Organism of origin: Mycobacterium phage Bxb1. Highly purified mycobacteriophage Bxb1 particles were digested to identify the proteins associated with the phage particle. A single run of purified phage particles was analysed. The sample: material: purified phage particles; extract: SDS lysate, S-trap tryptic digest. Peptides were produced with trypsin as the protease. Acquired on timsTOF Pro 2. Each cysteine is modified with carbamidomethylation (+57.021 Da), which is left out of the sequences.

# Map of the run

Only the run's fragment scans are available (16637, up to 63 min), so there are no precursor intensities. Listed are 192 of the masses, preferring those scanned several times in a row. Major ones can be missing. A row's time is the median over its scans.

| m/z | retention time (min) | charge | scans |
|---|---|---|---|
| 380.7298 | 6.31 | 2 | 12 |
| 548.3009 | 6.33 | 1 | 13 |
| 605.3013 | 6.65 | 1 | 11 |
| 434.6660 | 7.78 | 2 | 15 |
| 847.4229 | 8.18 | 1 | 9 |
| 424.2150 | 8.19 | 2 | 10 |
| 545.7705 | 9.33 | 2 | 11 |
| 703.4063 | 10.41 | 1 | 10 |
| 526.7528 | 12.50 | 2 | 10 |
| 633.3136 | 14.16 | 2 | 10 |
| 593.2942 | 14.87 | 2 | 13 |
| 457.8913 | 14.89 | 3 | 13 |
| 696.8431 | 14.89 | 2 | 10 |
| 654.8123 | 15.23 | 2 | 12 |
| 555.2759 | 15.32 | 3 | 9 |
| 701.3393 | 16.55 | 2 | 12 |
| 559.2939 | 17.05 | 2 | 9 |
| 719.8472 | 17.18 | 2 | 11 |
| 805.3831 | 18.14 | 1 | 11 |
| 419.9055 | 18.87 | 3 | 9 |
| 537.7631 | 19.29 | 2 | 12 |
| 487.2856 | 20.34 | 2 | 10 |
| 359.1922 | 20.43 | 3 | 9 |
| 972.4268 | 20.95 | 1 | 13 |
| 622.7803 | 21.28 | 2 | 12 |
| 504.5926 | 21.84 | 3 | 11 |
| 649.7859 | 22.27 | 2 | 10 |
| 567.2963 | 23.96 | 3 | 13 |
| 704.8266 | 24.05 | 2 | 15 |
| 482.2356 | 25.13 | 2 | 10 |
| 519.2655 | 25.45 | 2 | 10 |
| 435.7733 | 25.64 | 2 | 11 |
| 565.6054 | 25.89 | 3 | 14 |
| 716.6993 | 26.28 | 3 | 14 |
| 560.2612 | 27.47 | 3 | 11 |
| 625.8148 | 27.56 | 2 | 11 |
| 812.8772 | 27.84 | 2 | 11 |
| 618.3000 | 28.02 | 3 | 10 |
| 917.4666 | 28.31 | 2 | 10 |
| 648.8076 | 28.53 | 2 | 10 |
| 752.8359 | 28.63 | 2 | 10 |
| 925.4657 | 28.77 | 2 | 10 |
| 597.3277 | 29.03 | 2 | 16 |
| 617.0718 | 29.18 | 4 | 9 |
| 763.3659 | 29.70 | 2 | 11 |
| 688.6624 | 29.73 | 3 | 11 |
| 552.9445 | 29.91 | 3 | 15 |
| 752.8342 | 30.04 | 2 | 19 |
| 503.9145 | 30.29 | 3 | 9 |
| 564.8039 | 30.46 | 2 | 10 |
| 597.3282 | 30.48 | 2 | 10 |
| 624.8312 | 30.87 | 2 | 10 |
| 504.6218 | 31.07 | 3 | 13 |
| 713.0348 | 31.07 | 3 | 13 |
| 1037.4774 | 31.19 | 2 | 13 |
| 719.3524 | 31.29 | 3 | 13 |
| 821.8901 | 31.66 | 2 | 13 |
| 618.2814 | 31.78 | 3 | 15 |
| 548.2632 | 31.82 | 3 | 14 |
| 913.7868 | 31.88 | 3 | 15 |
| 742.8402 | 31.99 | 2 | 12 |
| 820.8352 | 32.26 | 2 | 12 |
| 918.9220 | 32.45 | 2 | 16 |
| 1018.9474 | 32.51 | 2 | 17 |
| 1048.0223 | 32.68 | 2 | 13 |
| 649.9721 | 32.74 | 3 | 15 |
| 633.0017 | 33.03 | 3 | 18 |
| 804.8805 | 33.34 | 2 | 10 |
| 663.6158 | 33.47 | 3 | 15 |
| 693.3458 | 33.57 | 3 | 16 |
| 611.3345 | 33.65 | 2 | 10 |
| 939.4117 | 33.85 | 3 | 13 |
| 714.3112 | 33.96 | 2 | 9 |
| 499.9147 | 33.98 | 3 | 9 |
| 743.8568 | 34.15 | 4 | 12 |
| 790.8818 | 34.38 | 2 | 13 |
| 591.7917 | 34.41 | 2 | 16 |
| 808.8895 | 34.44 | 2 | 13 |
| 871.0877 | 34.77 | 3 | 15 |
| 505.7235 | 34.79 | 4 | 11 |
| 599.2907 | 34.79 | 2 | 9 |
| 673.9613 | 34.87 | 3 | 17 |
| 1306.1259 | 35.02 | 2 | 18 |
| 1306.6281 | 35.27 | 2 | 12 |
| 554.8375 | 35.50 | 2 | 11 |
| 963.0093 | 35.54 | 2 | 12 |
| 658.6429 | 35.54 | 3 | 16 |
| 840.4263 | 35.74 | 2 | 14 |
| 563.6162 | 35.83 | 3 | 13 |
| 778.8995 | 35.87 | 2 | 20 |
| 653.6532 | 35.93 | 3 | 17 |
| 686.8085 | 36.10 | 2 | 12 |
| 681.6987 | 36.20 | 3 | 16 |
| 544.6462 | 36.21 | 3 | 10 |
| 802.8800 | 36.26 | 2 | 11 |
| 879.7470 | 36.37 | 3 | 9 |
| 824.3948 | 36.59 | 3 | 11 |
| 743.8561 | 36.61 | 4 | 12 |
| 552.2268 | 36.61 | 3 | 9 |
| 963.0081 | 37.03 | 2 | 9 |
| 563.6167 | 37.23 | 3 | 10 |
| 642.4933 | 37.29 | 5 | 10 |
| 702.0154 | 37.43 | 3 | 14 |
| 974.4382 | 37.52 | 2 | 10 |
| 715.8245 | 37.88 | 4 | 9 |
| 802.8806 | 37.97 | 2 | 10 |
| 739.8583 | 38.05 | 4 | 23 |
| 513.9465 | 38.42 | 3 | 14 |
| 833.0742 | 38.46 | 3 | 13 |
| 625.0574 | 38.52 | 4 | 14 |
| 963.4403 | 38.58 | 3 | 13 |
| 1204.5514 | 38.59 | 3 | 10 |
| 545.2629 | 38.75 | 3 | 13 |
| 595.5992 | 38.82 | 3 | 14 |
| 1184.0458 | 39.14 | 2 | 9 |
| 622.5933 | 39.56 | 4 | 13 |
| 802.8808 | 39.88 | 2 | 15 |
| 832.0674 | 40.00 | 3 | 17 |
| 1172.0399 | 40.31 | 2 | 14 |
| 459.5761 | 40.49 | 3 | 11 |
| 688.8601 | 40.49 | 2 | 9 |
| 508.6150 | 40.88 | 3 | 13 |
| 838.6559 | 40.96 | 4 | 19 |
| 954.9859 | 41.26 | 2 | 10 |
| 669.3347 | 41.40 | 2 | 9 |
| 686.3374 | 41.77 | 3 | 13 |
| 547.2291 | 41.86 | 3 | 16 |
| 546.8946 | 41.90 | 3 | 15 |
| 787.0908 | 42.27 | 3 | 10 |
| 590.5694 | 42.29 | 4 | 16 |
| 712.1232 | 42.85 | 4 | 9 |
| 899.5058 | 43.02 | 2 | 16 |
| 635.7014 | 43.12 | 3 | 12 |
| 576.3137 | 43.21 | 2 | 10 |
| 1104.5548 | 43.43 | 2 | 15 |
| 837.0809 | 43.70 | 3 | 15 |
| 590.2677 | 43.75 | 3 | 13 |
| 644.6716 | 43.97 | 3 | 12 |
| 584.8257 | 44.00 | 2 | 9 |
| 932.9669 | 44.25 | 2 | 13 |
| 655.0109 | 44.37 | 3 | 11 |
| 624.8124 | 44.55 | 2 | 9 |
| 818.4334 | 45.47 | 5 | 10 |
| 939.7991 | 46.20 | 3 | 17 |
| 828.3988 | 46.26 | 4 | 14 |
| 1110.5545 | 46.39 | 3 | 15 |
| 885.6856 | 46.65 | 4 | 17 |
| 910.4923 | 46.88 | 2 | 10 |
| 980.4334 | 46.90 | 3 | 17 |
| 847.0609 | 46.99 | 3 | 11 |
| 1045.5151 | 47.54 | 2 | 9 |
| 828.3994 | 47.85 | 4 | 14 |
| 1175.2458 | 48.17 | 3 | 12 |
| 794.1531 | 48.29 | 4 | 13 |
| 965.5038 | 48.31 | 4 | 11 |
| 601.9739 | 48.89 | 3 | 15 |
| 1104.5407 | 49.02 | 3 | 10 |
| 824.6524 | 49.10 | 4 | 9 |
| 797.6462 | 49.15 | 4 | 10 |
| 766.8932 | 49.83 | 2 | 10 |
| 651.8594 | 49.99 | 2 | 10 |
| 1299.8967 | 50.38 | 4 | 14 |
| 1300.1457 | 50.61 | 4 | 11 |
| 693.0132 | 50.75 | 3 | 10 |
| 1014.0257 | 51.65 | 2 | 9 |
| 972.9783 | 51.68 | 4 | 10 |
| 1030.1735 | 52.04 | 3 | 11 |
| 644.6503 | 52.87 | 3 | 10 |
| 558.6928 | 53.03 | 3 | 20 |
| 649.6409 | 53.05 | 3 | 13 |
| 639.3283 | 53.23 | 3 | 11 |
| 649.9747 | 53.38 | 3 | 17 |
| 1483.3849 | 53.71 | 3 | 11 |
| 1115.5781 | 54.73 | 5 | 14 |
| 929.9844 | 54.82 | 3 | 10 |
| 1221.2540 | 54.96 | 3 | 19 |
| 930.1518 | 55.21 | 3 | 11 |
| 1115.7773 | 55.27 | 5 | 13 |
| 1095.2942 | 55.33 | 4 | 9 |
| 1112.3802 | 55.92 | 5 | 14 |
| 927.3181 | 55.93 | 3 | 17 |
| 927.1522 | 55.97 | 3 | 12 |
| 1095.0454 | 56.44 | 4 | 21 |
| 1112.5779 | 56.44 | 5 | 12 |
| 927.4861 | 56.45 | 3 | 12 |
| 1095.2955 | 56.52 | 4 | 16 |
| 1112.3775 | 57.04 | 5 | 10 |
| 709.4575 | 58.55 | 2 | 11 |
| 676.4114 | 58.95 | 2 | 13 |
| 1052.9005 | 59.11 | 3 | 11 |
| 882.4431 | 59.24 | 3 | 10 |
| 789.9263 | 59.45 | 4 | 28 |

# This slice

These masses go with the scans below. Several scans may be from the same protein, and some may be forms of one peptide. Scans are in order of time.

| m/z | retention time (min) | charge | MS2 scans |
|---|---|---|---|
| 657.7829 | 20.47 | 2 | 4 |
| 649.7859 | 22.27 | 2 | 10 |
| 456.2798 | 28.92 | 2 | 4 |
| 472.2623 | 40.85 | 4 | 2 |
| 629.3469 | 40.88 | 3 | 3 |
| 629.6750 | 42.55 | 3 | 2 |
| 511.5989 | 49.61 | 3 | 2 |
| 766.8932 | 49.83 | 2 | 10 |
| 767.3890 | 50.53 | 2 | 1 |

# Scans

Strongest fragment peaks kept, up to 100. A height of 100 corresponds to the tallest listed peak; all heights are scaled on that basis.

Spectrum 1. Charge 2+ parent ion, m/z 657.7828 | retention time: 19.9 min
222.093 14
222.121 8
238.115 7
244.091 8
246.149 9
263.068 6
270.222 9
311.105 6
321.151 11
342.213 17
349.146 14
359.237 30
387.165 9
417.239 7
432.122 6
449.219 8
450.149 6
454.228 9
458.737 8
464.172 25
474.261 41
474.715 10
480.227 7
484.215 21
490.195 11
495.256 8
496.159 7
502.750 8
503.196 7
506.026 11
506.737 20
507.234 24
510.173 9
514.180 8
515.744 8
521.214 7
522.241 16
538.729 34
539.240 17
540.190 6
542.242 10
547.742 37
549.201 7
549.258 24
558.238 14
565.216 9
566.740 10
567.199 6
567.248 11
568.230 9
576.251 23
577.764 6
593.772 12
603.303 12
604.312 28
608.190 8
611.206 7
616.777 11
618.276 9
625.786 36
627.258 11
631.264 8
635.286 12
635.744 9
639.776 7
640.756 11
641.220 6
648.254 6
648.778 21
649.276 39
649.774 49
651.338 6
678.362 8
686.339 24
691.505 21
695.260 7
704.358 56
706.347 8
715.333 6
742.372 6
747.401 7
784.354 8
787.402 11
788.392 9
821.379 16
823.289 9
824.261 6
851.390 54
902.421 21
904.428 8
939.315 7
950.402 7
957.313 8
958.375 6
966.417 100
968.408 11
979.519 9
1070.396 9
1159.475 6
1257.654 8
Marked peaks: y2 246.149; y3 359.237; y4 474.261; y5 603.303; y6 704.358; y7 851.390; y8 966.417; y9++ 547.742; y10++ 576.251; b3 349.146; b4 464.172; b5 611.206; y3-NH3 342.213; y6-H2O 686.339; y8-H2O++ 474.715; y9-H2O++ 538.729; y10-H2O++ 567.248; b6-CH4SO 648.254; b7-H2O 823.289; b7-NH3 824.261; b8-NH3 939.315; a3 321.151; precursor-H2O++ 648.778; precursor-NH3++ 649.276; int. QD 244.091; int. DM[Oxidation] 263.068; precursor-NH3++ 13C 649.774
Rank 1: YGQDM[Oxidation]TEDIAR
Reliability: 99%
Runners-up: n/a

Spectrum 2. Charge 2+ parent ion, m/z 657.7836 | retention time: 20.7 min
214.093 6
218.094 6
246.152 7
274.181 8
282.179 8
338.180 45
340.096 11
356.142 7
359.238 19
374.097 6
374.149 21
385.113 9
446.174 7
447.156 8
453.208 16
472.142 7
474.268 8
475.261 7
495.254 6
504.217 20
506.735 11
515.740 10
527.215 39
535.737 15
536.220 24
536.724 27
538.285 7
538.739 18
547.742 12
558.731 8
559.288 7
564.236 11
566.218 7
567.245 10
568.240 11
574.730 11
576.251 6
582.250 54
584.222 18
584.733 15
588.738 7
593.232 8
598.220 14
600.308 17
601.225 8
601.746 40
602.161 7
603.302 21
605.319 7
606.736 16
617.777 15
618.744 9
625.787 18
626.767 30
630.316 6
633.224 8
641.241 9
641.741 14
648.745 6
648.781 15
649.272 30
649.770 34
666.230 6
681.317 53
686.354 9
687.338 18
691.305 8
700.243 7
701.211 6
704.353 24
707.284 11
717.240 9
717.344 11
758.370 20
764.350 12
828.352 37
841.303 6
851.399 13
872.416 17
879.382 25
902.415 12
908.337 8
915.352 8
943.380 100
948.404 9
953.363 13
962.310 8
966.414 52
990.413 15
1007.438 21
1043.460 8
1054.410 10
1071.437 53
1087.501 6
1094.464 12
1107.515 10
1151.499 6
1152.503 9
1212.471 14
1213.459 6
Same precursor as scan 1. The peaks in common include that scan's y3, y4, y5, y6, y7, y8, y9++ and y10++.
Marked peaks: y2 246.152; y3 359.238; y4 474.268; y5 603.302; y6 704.353; y7 851.399; y8 966.414; y9 1094.464; y9++ 547.742; y10 1151.499; y10++ 576.251; b7 841.303; y6-H2O 686.354; y6-NH3 687.338; y8-CH4SO 902.415; y8-H2O 948.404; y9-CH4SO++ 515.740; y9-H2O++ 538.739; y10-CH4SO 1087.501; y10-H2O++ 567.245; b4-H2O 446.174; b4-NH3 447.156; precursor-CH4SO++ 625.787; precursor-H2O++ 648.781; precursor-NH3++ 649.272; precursor-NH3++ 13C 649.770
Rank 1: YGQDM[Oxidation]TEDIAR
Reliability: 99%
Runners-up: n/a
Probable co-eluting peptide: NMQDM[Oxidation]VEDYR, 2+, precursor 658.76. Ions: y2 338.180; b3 374.149; y3 453.208; y4 582.250; y5 681.317; y6 828.352; y7 943.380; y8 1071.437

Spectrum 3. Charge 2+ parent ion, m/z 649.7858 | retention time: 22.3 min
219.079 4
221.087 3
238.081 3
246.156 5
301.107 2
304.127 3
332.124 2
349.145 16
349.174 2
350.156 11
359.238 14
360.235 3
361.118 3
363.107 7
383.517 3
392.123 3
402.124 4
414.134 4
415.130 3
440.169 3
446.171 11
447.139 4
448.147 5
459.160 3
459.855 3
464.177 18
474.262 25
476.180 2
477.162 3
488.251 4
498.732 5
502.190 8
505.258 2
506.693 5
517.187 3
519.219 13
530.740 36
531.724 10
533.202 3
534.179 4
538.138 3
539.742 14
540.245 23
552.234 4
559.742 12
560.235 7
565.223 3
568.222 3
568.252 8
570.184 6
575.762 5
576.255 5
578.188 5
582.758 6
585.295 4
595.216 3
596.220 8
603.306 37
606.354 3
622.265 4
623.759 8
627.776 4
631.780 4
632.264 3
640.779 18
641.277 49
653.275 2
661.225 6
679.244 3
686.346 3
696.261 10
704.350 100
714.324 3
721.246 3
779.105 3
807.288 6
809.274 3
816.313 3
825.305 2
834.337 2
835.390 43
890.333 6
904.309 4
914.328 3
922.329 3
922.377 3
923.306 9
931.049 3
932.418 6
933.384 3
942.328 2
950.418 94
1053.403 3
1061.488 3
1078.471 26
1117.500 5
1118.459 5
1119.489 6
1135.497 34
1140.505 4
Against scan 1, this peptide measures about 15.99 Da lighter. The peaks in common include scan 1's b3, b4, y2, y3, y4, y5 and y6. Shifted by that mass, divided by the ion's charge: that scan's b5 to 595.216, y7 to 835.390, y8 to 950.418, y9++ to 539.742, y10++ to 568.252.
Marked peaks: y2 246.156; y3 359.238; y4 474.262; y5 603.306; y6 704.350; y7 835.390; y8 950.418; y9 1078.471; y9++ 539.742; y10 1135.497; y10++ 568.252; b2 221.087; b3 349.145; b4 464.177; b5 595.216; b6 696.261; b7 825.305; b9 1053.403; y5-H2O 585.295; y6-H2O 686.346; y8-H2O 932.418; y8-NH3 933.384; y9-H2O++ 530.740; y10-H2O 1117.500; y10-NH3 1118.459; y10-NH3++ 559.742; b3-NH3 332.124; b4-H2O 446.171; b5-NH3 578.188; b6-NH3 679.244; b7-H2O 807.288; b8-H2O 922.329; b8-NH3 923.306; precursor-H2O++ 640.779; precursor-NH3++ 641.277; int. QDMT 476.180; int. DMTE 477.162
Rank 1: YGQDMTEDIAR
Reliability: 99%
Runners-up: n/a

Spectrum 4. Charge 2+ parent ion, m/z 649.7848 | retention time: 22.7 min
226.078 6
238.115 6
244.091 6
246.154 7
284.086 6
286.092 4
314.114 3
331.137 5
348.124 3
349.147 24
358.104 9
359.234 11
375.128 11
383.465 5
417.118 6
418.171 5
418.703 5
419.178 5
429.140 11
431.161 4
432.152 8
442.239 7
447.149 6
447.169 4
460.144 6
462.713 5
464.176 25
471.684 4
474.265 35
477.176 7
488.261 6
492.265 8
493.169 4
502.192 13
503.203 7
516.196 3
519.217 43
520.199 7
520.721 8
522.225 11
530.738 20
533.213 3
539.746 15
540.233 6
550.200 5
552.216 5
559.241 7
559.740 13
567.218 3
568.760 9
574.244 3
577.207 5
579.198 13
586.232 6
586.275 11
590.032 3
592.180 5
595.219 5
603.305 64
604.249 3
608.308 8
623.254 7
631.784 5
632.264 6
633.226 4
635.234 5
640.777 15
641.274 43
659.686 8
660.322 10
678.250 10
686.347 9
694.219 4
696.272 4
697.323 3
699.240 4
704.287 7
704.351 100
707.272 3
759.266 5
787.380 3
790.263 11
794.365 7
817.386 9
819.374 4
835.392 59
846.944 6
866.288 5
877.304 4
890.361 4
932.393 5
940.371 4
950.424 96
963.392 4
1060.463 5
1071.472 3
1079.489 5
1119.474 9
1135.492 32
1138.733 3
The same precursor as scan 3 and at about the same time. Shared peaks include scan 3's y3, y4, y5, y6, y7, y8, y9++ and y10.
Marked peaks: y2 246.154; y3 359.234; y4 474.265; y5 603.305; y6 704.351; y7 835.392; y8 950.424; y9++ 539.746; y10 1135.492; b3 349.147; b4 464.176; b5 595.219; b6 696.272; y5-NH3 586.275; y6-H2O 686.347; y7-H2O 817.386; y8-H2O 932.393; y9-H2O 1060.463; y9-H2O++ 530.738; y10-H2O++ 559.241; y10-NH3++ 559.740; b3-H2O 331.137; b4-NH3 447.149; b5-H2O 577.207; b6-H2O 678.250; a5 567.218; precursor-H2O++ 640.777; precursor-NH3++ 641.274; int. QD 244.091; int. QDM 375.128; int. GQDM 432.152
Rank 1: YGQDMTEDIAR
Reliability: 99%
Runners-up: n/a

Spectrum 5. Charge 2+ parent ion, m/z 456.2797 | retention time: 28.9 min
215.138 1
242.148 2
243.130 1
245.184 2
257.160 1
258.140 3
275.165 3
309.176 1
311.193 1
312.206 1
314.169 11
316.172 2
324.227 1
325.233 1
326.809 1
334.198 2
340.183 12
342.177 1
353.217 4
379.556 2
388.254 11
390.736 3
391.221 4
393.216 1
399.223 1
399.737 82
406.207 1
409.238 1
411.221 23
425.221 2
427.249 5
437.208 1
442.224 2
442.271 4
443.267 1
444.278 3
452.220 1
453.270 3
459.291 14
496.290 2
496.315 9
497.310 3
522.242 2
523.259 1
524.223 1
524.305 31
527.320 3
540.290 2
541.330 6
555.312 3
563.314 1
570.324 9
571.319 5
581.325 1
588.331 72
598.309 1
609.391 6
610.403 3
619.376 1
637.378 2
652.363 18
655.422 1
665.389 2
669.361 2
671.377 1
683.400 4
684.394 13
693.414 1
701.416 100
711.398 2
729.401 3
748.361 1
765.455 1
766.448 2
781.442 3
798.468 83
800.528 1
Marked peaks: y3 388.254; y4 459.291; y5 588.331; y6 701.416; y7 798.468; y7++ 399.737; b3 324.227; b4 453.270; b5 524.305; b7 765.455; y2-H2O 257.160; y2-NH3 258.140; y5-H2O 570.324; y6-H2O 683.400; y6-NH3 684.394; y7-NH3 781.442; y7-H2O++ 390.736; y7-NH3++ 391.221; b6-H2O 619.376; a5 496.315; int. LQ 242.148; int. LEA 314.169; int. PLE 340.183; int. PLEA 411.221; int. EALQ 442.224; int. PLEALQ 652.363
Rank 1: LPLEALQK
Reliability: 99%
Runners-up: n/a

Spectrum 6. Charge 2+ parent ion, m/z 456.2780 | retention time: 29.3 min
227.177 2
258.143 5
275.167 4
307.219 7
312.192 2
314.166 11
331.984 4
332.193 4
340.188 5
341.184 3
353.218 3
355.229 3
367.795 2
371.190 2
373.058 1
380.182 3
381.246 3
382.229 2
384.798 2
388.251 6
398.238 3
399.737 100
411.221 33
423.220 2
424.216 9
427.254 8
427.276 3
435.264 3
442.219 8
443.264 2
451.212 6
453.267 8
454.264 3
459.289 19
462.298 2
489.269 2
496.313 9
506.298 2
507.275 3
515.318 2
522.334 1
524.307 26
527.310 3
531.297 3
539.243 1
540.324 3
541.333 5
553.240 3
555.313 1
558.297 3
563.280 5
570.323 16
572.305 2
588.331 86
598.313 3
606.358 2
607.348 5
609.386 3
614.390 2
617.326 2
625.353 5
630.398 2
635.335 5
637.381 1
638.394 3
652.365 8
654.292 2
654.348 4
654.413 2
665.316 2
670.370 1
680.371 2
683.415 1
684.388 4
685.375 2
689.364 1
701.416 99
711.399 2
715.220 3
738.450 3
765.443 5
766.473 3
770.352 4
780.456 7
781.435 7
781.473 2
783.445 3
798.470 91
The same precursor as scan 5 and at about the same time. The peaks in common include that scan's b5, b7, y3, y4, y5, y6, y7 and y7++.
Marked peaks: y2 275.167; y3 388.251; y4 459.289; y5 588.331; y6 701.416; y7 798.470; y7++ 399.737; b4 453.267; b5 524.307; b6 637.381; b7 765.443; y2-NH3 258.143; y5-H2O 570.323; y6-H2O 683.415; y6-NH3 684.388; y7-H2O 780.456; y7-NH3 781.435; b4-H2O 435.264; b5-H2O 506.298; a5 496.313; int. LEA 314.166; int. PLEA 411.221; int. LEAL 427.254; int. PLEALQ 652.365
Rank 1: LPLEALQK
Reliability: 99%
Runners-up: n/a

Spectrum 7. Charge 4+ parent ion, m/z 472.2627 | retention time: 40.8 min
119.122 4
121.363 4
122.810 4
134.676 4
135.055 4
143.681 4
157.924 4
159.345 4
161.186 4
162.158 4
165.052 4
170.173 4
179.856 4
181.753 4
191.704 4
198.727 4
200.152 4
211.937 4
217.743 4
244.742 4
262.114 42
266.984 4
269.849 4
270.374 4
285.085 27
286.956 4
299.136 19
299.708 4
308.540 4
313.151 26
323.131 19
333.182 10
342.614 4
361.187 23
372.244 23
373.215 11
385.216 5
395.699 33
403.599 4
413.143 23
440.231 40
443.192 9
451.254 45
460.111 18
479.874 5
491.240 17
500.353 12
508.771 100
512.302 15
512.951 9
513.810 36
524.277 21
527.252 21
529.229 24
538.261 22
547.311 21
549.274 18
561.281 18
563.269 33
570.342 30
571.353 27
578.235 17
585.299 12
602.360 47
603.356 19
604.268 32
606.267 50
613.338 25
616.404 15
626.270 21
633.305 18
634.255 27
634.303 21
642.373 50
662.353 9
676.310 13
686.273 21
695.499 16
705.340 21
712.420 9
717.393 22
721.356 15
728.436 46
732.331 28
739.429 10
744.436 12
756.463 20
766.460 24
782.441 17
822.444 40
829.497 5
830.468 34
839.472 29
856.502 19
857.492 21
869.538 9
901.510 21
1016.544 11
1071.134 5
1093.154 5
Marked peaks: y4 500.353; y6 728.436; y7 856.502; y9++ 513.810; y10++ 570.342; b3 262.114; b6 634.255; y7-NH3 839.472; a6 606.267
Rank 1: GGFAWDILGIQNNKKPK
Reliability: 90%
Runners-up: n/a

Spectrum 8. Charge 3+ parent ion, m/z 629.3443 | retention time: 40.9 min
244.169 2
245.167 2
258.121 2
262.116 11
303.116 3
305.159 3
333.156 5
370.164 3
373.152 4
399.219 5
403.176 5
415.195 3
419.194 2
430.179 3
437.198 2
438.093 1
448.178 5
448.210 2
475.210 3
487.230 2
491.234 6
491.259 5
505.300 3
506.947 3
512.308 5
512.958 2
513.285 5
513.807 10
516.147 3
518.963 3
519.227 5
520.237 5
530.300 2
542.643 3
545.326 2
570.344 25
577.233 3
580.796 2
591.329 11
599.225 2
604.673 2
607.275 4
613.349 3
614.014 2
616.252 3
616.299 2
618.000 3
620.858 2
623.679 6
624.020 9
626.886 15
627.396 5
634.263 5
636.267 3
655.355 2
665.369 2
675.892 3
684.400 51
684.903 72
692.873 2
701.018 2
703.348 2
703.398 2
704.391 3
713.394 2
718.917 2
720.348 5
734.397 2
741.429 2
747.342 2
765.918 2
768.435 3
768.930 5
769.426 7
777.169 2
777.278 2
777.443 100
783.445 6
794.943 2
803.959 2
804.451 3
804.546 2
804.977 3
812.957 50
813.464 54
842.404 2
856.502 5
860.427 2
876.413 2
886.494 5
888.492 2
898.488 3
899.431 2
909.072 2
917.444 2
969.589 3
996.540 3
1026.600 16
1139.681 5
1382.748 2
The same neutral mass as scan 7, in a different charge state and at about the same time. Shared peaks include that scan's b3, b6, y7, y9++ and y10++.
Marked peaks: y2 244.169; y7 856.502; y8 969.589; y9 1026.600; y9++ 513.807; y10 1139.681; y10++ 570.344; y11++ 626.886; y12++ 684.400; y13++ 777.443; y14++ 812.957; y15++ 886.494; y15+++ 591.329; b3 262.116; b4 333.156; b5 519.227; b6 634.263; b7 747.342; b8 860.427; b9 917.444; y9-NH3++ 505.300; y12-NH3++ 675.892; y13-H2O++ 768.435; y13-NH3++ 768.930; y14-H2O++ 803.959; y14-NH3++ 804.451; b6-H2O 616.252; b8-H2O 842.404; b9-H2O 899.431; a4 305.159; a5 491.234; precursor-NH3+++ 623.679; int. AW 258.121; int. AWD 373.152; int. DILG 399.219; int. WDI 415.195; y12++ 13C 684.903; y13-NH3++ 13C 769.426; y14++ 13C 813.464
Rank 1: GGFAWDILGIQNNKKPK
Reliability: 99%
Runners-up: n/a

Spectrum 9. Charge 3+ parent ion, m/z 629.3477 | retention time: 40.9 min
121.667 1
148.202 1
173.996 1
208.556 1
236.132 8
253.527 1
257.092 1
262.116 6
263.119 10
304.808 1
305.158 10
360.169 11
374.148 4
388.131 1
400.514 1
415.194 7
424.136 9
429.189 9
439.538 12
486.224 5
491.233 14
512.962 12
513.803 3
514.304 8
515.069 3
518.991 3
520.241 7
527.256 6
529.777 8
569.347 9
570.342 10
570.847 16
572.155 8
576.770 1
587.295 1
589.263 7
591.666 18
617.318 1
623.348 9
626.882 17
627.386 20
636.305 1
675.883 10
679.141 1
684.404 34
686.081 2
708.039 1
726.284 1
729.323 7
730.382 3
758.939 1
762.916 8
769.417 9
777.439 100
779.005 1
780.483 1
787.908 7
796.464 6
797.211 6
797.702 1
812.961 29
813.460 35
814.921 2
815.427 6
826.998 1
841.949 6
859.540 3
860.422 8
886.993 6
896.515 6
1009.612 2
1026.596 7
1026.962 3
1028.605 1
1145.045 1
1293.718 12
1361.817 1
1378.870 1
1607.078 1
The same neutral mass as scan 7, in a different charge state and at about the same time. The peaks in common include that scan's b3, y9++ and y10++.
Marked peaks: y9 1026.596; y9++ 513.803; y10++ 570.342; y11++ 626.882; y12++ 684.404; y13++ 777.439; y14++ 812.961; b3 262.116; b8 860.422; y12-NH3++ 675.883; b7-H2O 729.323; precursor-H2O+++ 623.348; int. WDI 415.194; y11++ 13C 627.386; y14++ 13C 813.460
Rank 1: GGFAWDILGIQNNKKPK
Reliability: 90%
Runners-up: n/a

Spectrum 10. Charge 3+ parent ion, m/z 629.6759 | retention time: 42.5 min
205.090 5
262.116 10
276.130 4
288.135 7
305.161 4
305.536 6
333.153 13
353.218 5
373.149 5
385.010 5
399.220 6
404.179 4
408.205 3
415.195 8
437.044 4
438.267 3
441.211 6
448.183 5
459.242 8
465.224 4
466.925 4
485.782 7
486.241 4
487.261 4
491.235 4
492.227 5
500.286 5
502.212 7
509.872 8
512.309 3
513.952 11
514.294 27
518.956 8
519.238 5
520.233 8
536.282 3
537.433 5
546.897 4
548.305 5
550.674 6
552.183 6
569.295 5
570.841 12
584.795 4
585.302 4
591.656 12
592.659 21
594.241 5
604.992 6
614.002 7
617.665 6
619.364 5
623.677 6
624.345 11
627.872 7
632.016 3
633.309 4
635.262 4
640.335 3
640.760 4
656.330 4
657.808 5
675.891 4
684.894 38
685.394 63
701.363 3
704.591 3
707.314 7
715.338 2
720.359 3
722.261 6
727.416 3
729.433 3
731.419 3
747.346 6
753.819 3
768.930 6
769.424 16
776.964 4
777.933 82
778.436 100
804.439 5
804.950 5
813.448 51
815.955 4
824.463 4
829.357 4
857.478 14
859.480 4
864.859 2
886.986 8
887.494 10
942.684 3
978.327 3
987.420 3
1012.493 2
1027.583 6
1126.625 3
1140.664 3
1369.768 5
Marked peaks: none
Rank 1: unknown

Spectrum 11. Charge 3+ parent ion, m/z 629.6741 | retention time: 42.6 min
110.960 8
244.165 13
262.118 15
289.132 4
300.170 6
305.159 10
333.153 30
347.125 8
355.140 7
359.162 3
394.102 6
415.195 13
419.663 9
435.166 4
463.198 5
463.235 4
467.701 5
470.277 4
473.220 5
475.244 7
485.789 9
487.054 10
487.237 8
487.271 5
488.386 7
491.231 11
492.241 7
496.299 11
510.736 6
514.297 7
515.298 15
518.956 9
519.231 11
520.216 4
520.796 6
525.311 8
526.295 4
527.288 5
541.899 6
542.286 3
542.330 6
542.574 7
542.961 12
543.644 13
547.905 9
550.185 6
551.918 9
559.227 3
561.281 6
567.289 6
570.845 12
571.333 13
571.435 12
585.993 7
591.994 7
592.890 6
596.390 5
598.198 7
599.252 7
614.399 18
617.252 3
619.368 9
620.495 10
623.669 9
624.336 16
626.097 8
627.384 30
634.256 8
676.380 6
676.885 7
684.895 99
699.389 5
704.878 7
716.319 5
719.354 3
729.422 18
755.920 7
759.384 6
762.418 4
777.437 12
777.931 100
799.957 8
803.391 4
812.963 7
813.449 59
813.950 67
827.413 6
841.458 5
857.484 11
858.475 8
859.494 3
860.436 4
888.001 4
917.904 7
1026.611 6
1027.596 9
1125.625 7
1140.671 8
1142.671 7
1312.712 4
Compared with scan 7, this peptide measures about 0.98 Da heavier. The peaks in common include that scan's b3 and b6. Shifted by that mass, divided by the ion's charge: scan 7's y6 to 729.422, y7 to 857.484, y9++ to 514.297, y10++ to 570.845.
Marked peaks: y2 244.165; y5 614.399; y6 729.422; y7 857.484; y8++ 485.789; y9 1027.596; y9++ 514.297; y10 1140.671; y10++ 570.845; y11++ 627.384; y12++ 684.895; y13++ 777.931; y14++ 813.449; b3 262.118; b4 333.153; b5 519.231; b6 634.256; b8 860.436; y12-NH3++ 676.380; a4 305.159; precursor-H2O+++ 623.669; int. WDI 415.195; int. FAWD 520.216; y12-NH3++ 13C 676.885; y14++ 13C 813.950
Rank 1: GGFAWDILGIQN[Deamidated]NKKPK
Reliability: 95%
Runners-up: n/a

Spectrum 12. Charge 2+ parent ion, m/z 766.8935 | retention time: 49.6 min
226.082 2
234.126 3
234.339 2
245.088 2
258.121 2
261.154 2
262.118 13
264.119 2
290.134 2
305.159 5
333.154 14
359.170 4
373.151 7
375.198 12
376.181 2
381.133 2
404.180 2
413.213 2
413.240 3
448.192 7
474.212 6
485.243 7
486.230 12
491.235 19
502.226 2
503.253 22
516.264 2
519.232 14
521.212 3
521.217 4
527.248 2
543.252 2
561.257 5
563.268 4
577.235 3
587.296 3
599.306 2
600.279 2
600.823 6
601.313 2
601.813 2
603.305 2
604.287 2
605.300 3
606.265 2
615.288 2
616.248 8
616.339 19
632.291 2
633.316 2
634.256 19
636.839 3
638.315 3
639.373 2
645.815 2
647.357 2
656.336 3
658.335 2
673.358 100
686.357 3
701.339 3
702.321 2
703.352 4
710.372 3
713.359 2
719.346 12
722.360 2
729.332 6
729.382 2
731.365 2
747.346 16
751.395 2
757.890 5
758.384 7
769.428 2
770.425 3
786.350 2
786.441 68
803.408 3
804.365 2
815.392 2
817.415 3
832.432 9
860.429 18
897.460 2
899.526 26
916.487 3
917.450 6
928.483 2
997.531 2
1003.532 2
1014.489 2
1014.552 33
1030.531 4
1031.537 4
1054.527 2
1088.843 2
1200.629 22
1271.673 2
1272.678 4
Compared with scan 8, this peptide measures about 353.24 Da lighter. The peaks in common include that scan's b3, b4, b5, b6, b7, b8 and b9. Shifted by that mass, divided by the ion's charge: scan 8's y7 to 503.253 (y4 here), y8 to 616.339 (y5 here), y9 to 673.358 (y6 here), y10 to 786.441 (y7 here), y13++ to 600.823 (y10++ here).
Marked peaks: y2 261.154; y3 375.198; y4 503.253; y5 616.339; y6 673.358; y7 786.441; y8 899.526; y9 1014.552; y10 1200.629; y10++ 600.823; y11 1271.673; b3 262.118; b4 333.154; b5 519.232; b6 634.256; b7 747.346; b8 860.429; b9 917.450; b10 1030.531; y4-H2O 485.243; y4-NH3 486.230; y5-NH3 599.306; y6-NH3 656.336; y9-NH3 997.531; y13-H2O++ 729.382; b6-H2O 616.248; b7-H2O 729.332; a3 234.126; a4 305.159; a5 491.235; a6 606.265; a7 719.346; a8 832.432; precursor-H2O++ 757.890; precursor-NH3++ 758.384; int. AW 258.121; int. AWD 373.151; int. GIQN 413.213; b10 13C 1031.537
Rank 1: GGFAWDILGIQNNK
Reliability: 99%
Runners-up: n/a

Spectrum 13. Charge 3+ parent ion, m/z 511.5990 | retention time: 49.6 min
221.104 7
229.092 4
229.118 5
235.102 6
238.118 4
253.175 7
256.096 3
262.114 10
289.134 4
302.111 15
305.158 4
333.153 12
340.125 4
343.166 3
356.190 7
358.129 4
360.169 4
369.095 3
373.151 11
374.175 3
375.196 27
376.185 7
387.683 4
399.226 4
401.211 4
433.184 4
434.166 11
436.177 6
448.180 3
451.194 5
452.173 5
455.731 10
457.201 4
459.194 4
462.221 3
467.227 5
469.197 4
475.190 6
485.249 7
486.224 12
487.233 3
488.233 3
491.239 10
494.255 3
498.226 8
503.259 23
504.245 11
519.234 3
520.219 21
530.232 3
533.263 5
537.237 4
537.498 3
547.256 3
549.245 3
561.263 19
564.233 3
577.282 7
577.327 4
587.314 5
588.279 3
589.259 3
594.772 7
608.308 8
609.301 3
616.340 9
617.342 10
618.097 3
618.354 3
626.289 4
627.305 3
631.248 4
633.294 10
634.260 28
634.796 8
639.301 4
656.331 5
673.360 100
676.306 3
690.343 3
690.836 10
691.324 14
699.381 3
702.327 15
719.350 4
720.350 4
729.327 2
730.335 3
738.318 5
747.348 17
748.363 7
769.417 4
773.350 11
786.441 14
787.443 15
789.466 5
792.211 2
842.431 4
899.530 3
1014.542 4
The same neutral mass as scan 12, in a different charge state and at about the same time. Recurring here: scan 12's b7, y3, y4, y5, y6, y7, y8 and y9.
Marked peaks: y3 375.196; y4 503.259; y5 616.340; y6 673.360; y7 786.441; y8 899.530; y9 1014.542; b3 262.114; b4 333.153; b5 519.234; b6 634.260; b7 747.348; y4-NH3 486.224; y6-NH3 656.331; y7-NH3 769.417; b7-H2O 729.327; b8-H2O 842.431; a4 305.158; a5 491.239; a7 719.350; int. IQN 356.190; int. AWD 373.151; int. FAWD 520.219
Rank 1: GGFAWDILGIQNNK
Reliability: 99%
Runners-up: n/a

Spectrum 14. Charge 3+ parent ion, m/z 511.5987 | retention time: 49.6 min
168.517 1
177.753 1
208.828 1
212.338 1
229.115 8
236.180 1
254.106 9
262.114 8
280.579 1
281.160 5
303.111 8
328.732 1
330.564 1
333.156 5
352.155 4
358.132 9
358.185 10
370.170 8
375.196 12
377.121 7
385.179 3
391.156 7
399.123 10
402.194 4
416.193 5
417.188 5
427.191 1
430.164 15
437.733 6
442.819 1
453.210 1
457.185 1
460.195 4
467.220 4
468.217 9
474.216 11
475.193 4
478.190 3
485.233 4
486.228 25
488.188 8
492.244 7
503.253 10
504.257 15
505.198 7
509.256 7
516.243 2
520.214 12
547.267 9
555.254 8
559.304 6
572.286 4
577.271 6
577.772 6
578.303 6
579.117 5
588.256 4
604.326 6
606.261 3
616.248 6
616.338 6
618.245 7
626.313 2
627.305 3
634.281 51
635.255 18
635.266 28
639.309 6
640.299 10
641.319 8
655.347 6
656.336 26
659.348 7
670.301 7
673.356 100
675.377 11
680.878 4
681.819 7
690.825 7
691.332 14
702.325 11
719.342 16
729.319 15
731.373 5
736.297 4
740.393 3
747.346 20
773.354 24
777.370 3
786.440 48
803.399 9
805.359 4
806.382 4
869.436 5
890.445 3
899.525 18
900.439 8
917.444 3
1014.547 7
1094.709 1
The same precursor as scan 13 and at about the same time. Recurring here: that scan's b7, y3, y4, y5, y6, y7, y8 and y9.
Marked peaks: y3 375.196; y4 503.253; y5 616.338; y6 673.356; y7 786.440; y8 899.525; y9 1014.547; b3 262.114; b4 333.156; b7 747.346; b9 917.444; y4-NH3 486.228; y6-NH3 656.336; b6-H2O 616.248; a7 719.342; int. FAWD 520.214
Rank 1: GGFAWDILGIQNNK
Reliability: 99%
Runners-up: n/a

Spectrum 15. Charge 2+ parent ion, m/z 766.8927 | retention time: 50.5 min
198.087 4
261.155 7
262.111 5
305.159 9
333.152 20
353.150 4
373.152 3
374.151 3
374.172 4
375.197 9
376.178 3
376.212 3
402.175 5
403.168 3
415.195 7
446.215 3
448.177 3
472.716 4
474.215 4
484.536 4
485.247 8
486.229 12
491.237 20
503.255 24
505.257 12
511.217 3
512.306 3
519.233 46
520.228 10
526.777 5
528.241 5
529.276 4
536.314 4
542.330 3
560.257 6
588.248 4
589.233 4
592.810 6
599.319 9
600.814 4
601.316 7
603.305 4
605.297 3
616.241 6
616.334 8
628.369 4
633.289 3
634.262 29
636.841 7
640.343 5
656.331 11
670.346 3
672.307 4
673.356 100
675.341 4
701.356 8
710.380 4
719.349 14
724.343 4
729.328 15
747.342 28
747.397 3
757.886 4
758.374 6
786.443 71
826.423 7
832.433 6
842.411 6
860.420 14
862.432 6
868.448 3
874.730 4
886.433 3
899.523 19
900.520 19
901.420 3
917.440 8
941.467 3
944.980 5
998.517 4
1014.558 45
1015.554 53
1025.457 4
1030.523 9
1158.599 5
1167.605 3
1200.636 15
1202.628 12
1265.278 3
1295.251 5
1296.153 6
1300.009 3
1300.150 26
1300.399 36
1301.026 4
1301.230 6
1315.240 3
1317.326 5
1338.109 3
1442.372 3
The same precursor as scan 12. Recurring here: that scan's y4, y5, y6, y7, y8, y9, y10 and y10++.
Marked peaks: y2 261.155; y3 375.197; y4 503.255; y5 616.334; y6 673.356; y7 786.443; y8 899.523; y9 1014.558; y10 1200.636; y10++ 600.814; b4 333.152; b5 519.233; b6 634.262; b7 747.342; b8 860.420; b9 917.440; b10 1030.523; b11 1158.599; y4-H2O 485.247; y4-NH3 486.229; y5-NH3 599.319; y6-NH3 656.331; y12-NH3++ 701.356; b6-H2O 616.241; b7-H2O 729.328; b8-H2O 842.411; a4 305.159; a5 491.237; a7 719.349; a8 832.433; precursor-H2O++ 757.886; precursor-NH3++ 758.374; int. AWD 373.152; int. WDI 415.195; y8 13C 900.520; y9 13C 1015.554
Rank 1: GGFAWDILGIQNNK
Reliability: 99%
Runners-up: n/a

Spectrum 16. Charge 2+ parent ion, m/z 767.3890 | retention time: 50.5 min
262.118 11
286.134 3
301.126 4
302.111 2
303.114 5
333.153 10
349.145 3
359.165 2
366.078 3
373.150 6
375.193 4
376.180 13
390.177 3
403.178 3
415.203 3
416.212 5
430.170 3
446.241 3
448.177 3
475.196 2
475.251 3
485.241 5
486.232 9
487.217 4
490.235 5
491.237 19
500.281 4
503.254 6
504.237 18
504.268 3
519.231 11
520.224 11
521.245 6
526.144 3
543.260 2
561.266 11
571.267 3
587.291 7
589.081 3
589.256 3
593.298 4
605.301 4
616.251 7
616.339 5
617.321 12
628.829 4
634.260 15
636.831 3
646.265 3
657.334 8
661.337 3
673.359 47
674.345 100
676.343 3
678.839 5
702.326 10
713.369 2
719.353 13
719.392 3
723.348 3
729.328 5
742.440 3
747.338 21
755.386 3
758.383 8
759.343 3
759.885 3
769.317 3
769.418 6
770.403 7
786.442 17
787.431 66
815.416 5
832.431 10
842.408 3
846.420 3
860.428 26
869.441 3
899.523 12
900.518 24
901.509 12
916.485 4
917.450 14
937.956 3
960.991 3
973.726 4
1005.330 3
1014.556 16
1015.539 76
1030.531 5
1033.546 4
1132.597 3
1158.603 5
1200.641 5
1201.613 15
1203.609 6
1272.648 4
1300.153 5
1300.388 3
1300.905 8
Relative to scan 13, the neutral mass is about 0.99 Da heavier. The peaks in common include scan 13's b3, b4, b5, b6 and b7. Shifted by that mass: that scan's y3 to 376.180, y4 to 504.237, y5 to 617.321, y6 to 674.345, y7 to 787.431.
Marked peaks: y3 376.180; y4 504.237; y5 617.321; y6 674.345; y7 787.431; y8 900.518; y9 1015.539; y10 1201.613; y11++ 636.831; b3 262.118; b4 333.153; b5 519.231; b6 634.260; b7 747.338; b8 860.428; b9 917.450; b10 1030.531; b11 1158.603; b12 1272.648; y4-H2O 486.232; y4-NH3 487.217; y7-NH3 770.403; b6-H2O 616.251; b7-H2O 729.328; b8-H2O 842.408; a5 491.237; a7 719.353; a8 832.431; precursor-H2O++ 758.383; int. WD 302.111; int. AWD 373.150
Rank 1: GGFAWDILGIQNN[Deamidated]K
Reliability: 75%
Runners-up: GGFAWDILGIQN[Deamidated]NK (prob. 25%)

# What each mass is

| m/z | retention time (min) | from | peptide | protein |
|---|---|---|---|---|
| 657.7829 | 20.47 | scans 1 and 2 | YGQDM[Oxidation]TEDIAR | Minor tail protein (Q9B092) |
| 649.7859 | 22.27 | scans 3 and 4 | YGQDMTEDIAR | Minor tail protein (Q9B092) |
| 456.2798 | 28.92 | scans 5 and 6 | LPLEALQK | Minor tail protein (Q9B092) |
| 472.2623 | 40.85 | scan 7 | GGFAWDILGIQNNKKPK | Minor tail protein (Q9B092) |
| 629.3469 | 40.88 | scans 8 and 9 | GGFAWDILGIQNNKKPK | Minor tail protein (Q9B092) |
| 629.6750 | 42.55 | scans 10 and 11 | GGFAWDILGIQN[Deamidated]NKKPK | Minor tail protein (Q9B092) |
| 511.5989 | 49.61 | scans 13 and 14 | GGFAWDILGIQNNK | Minor tail protein (Q9B092) |
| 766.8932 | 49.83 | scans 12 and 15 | GGFAWDILGIQNNK | Minor tail protein (Q9B092) |
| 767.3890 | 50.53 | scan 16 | GGFAWDILGIQNN[Deamidated]K (site uncertain) | Minor tail protein (Q9B092) |

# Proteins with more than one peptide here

- Scans 1, 2, 3, 4, 5, 6, 7, 8, 9, 11, 12, 13, 14, 15 and 16: 4 peptides of Minor tail protein (29, Q9B092). These scans cover residues 24-34, 58-65 and 208-224 of its 617 residues.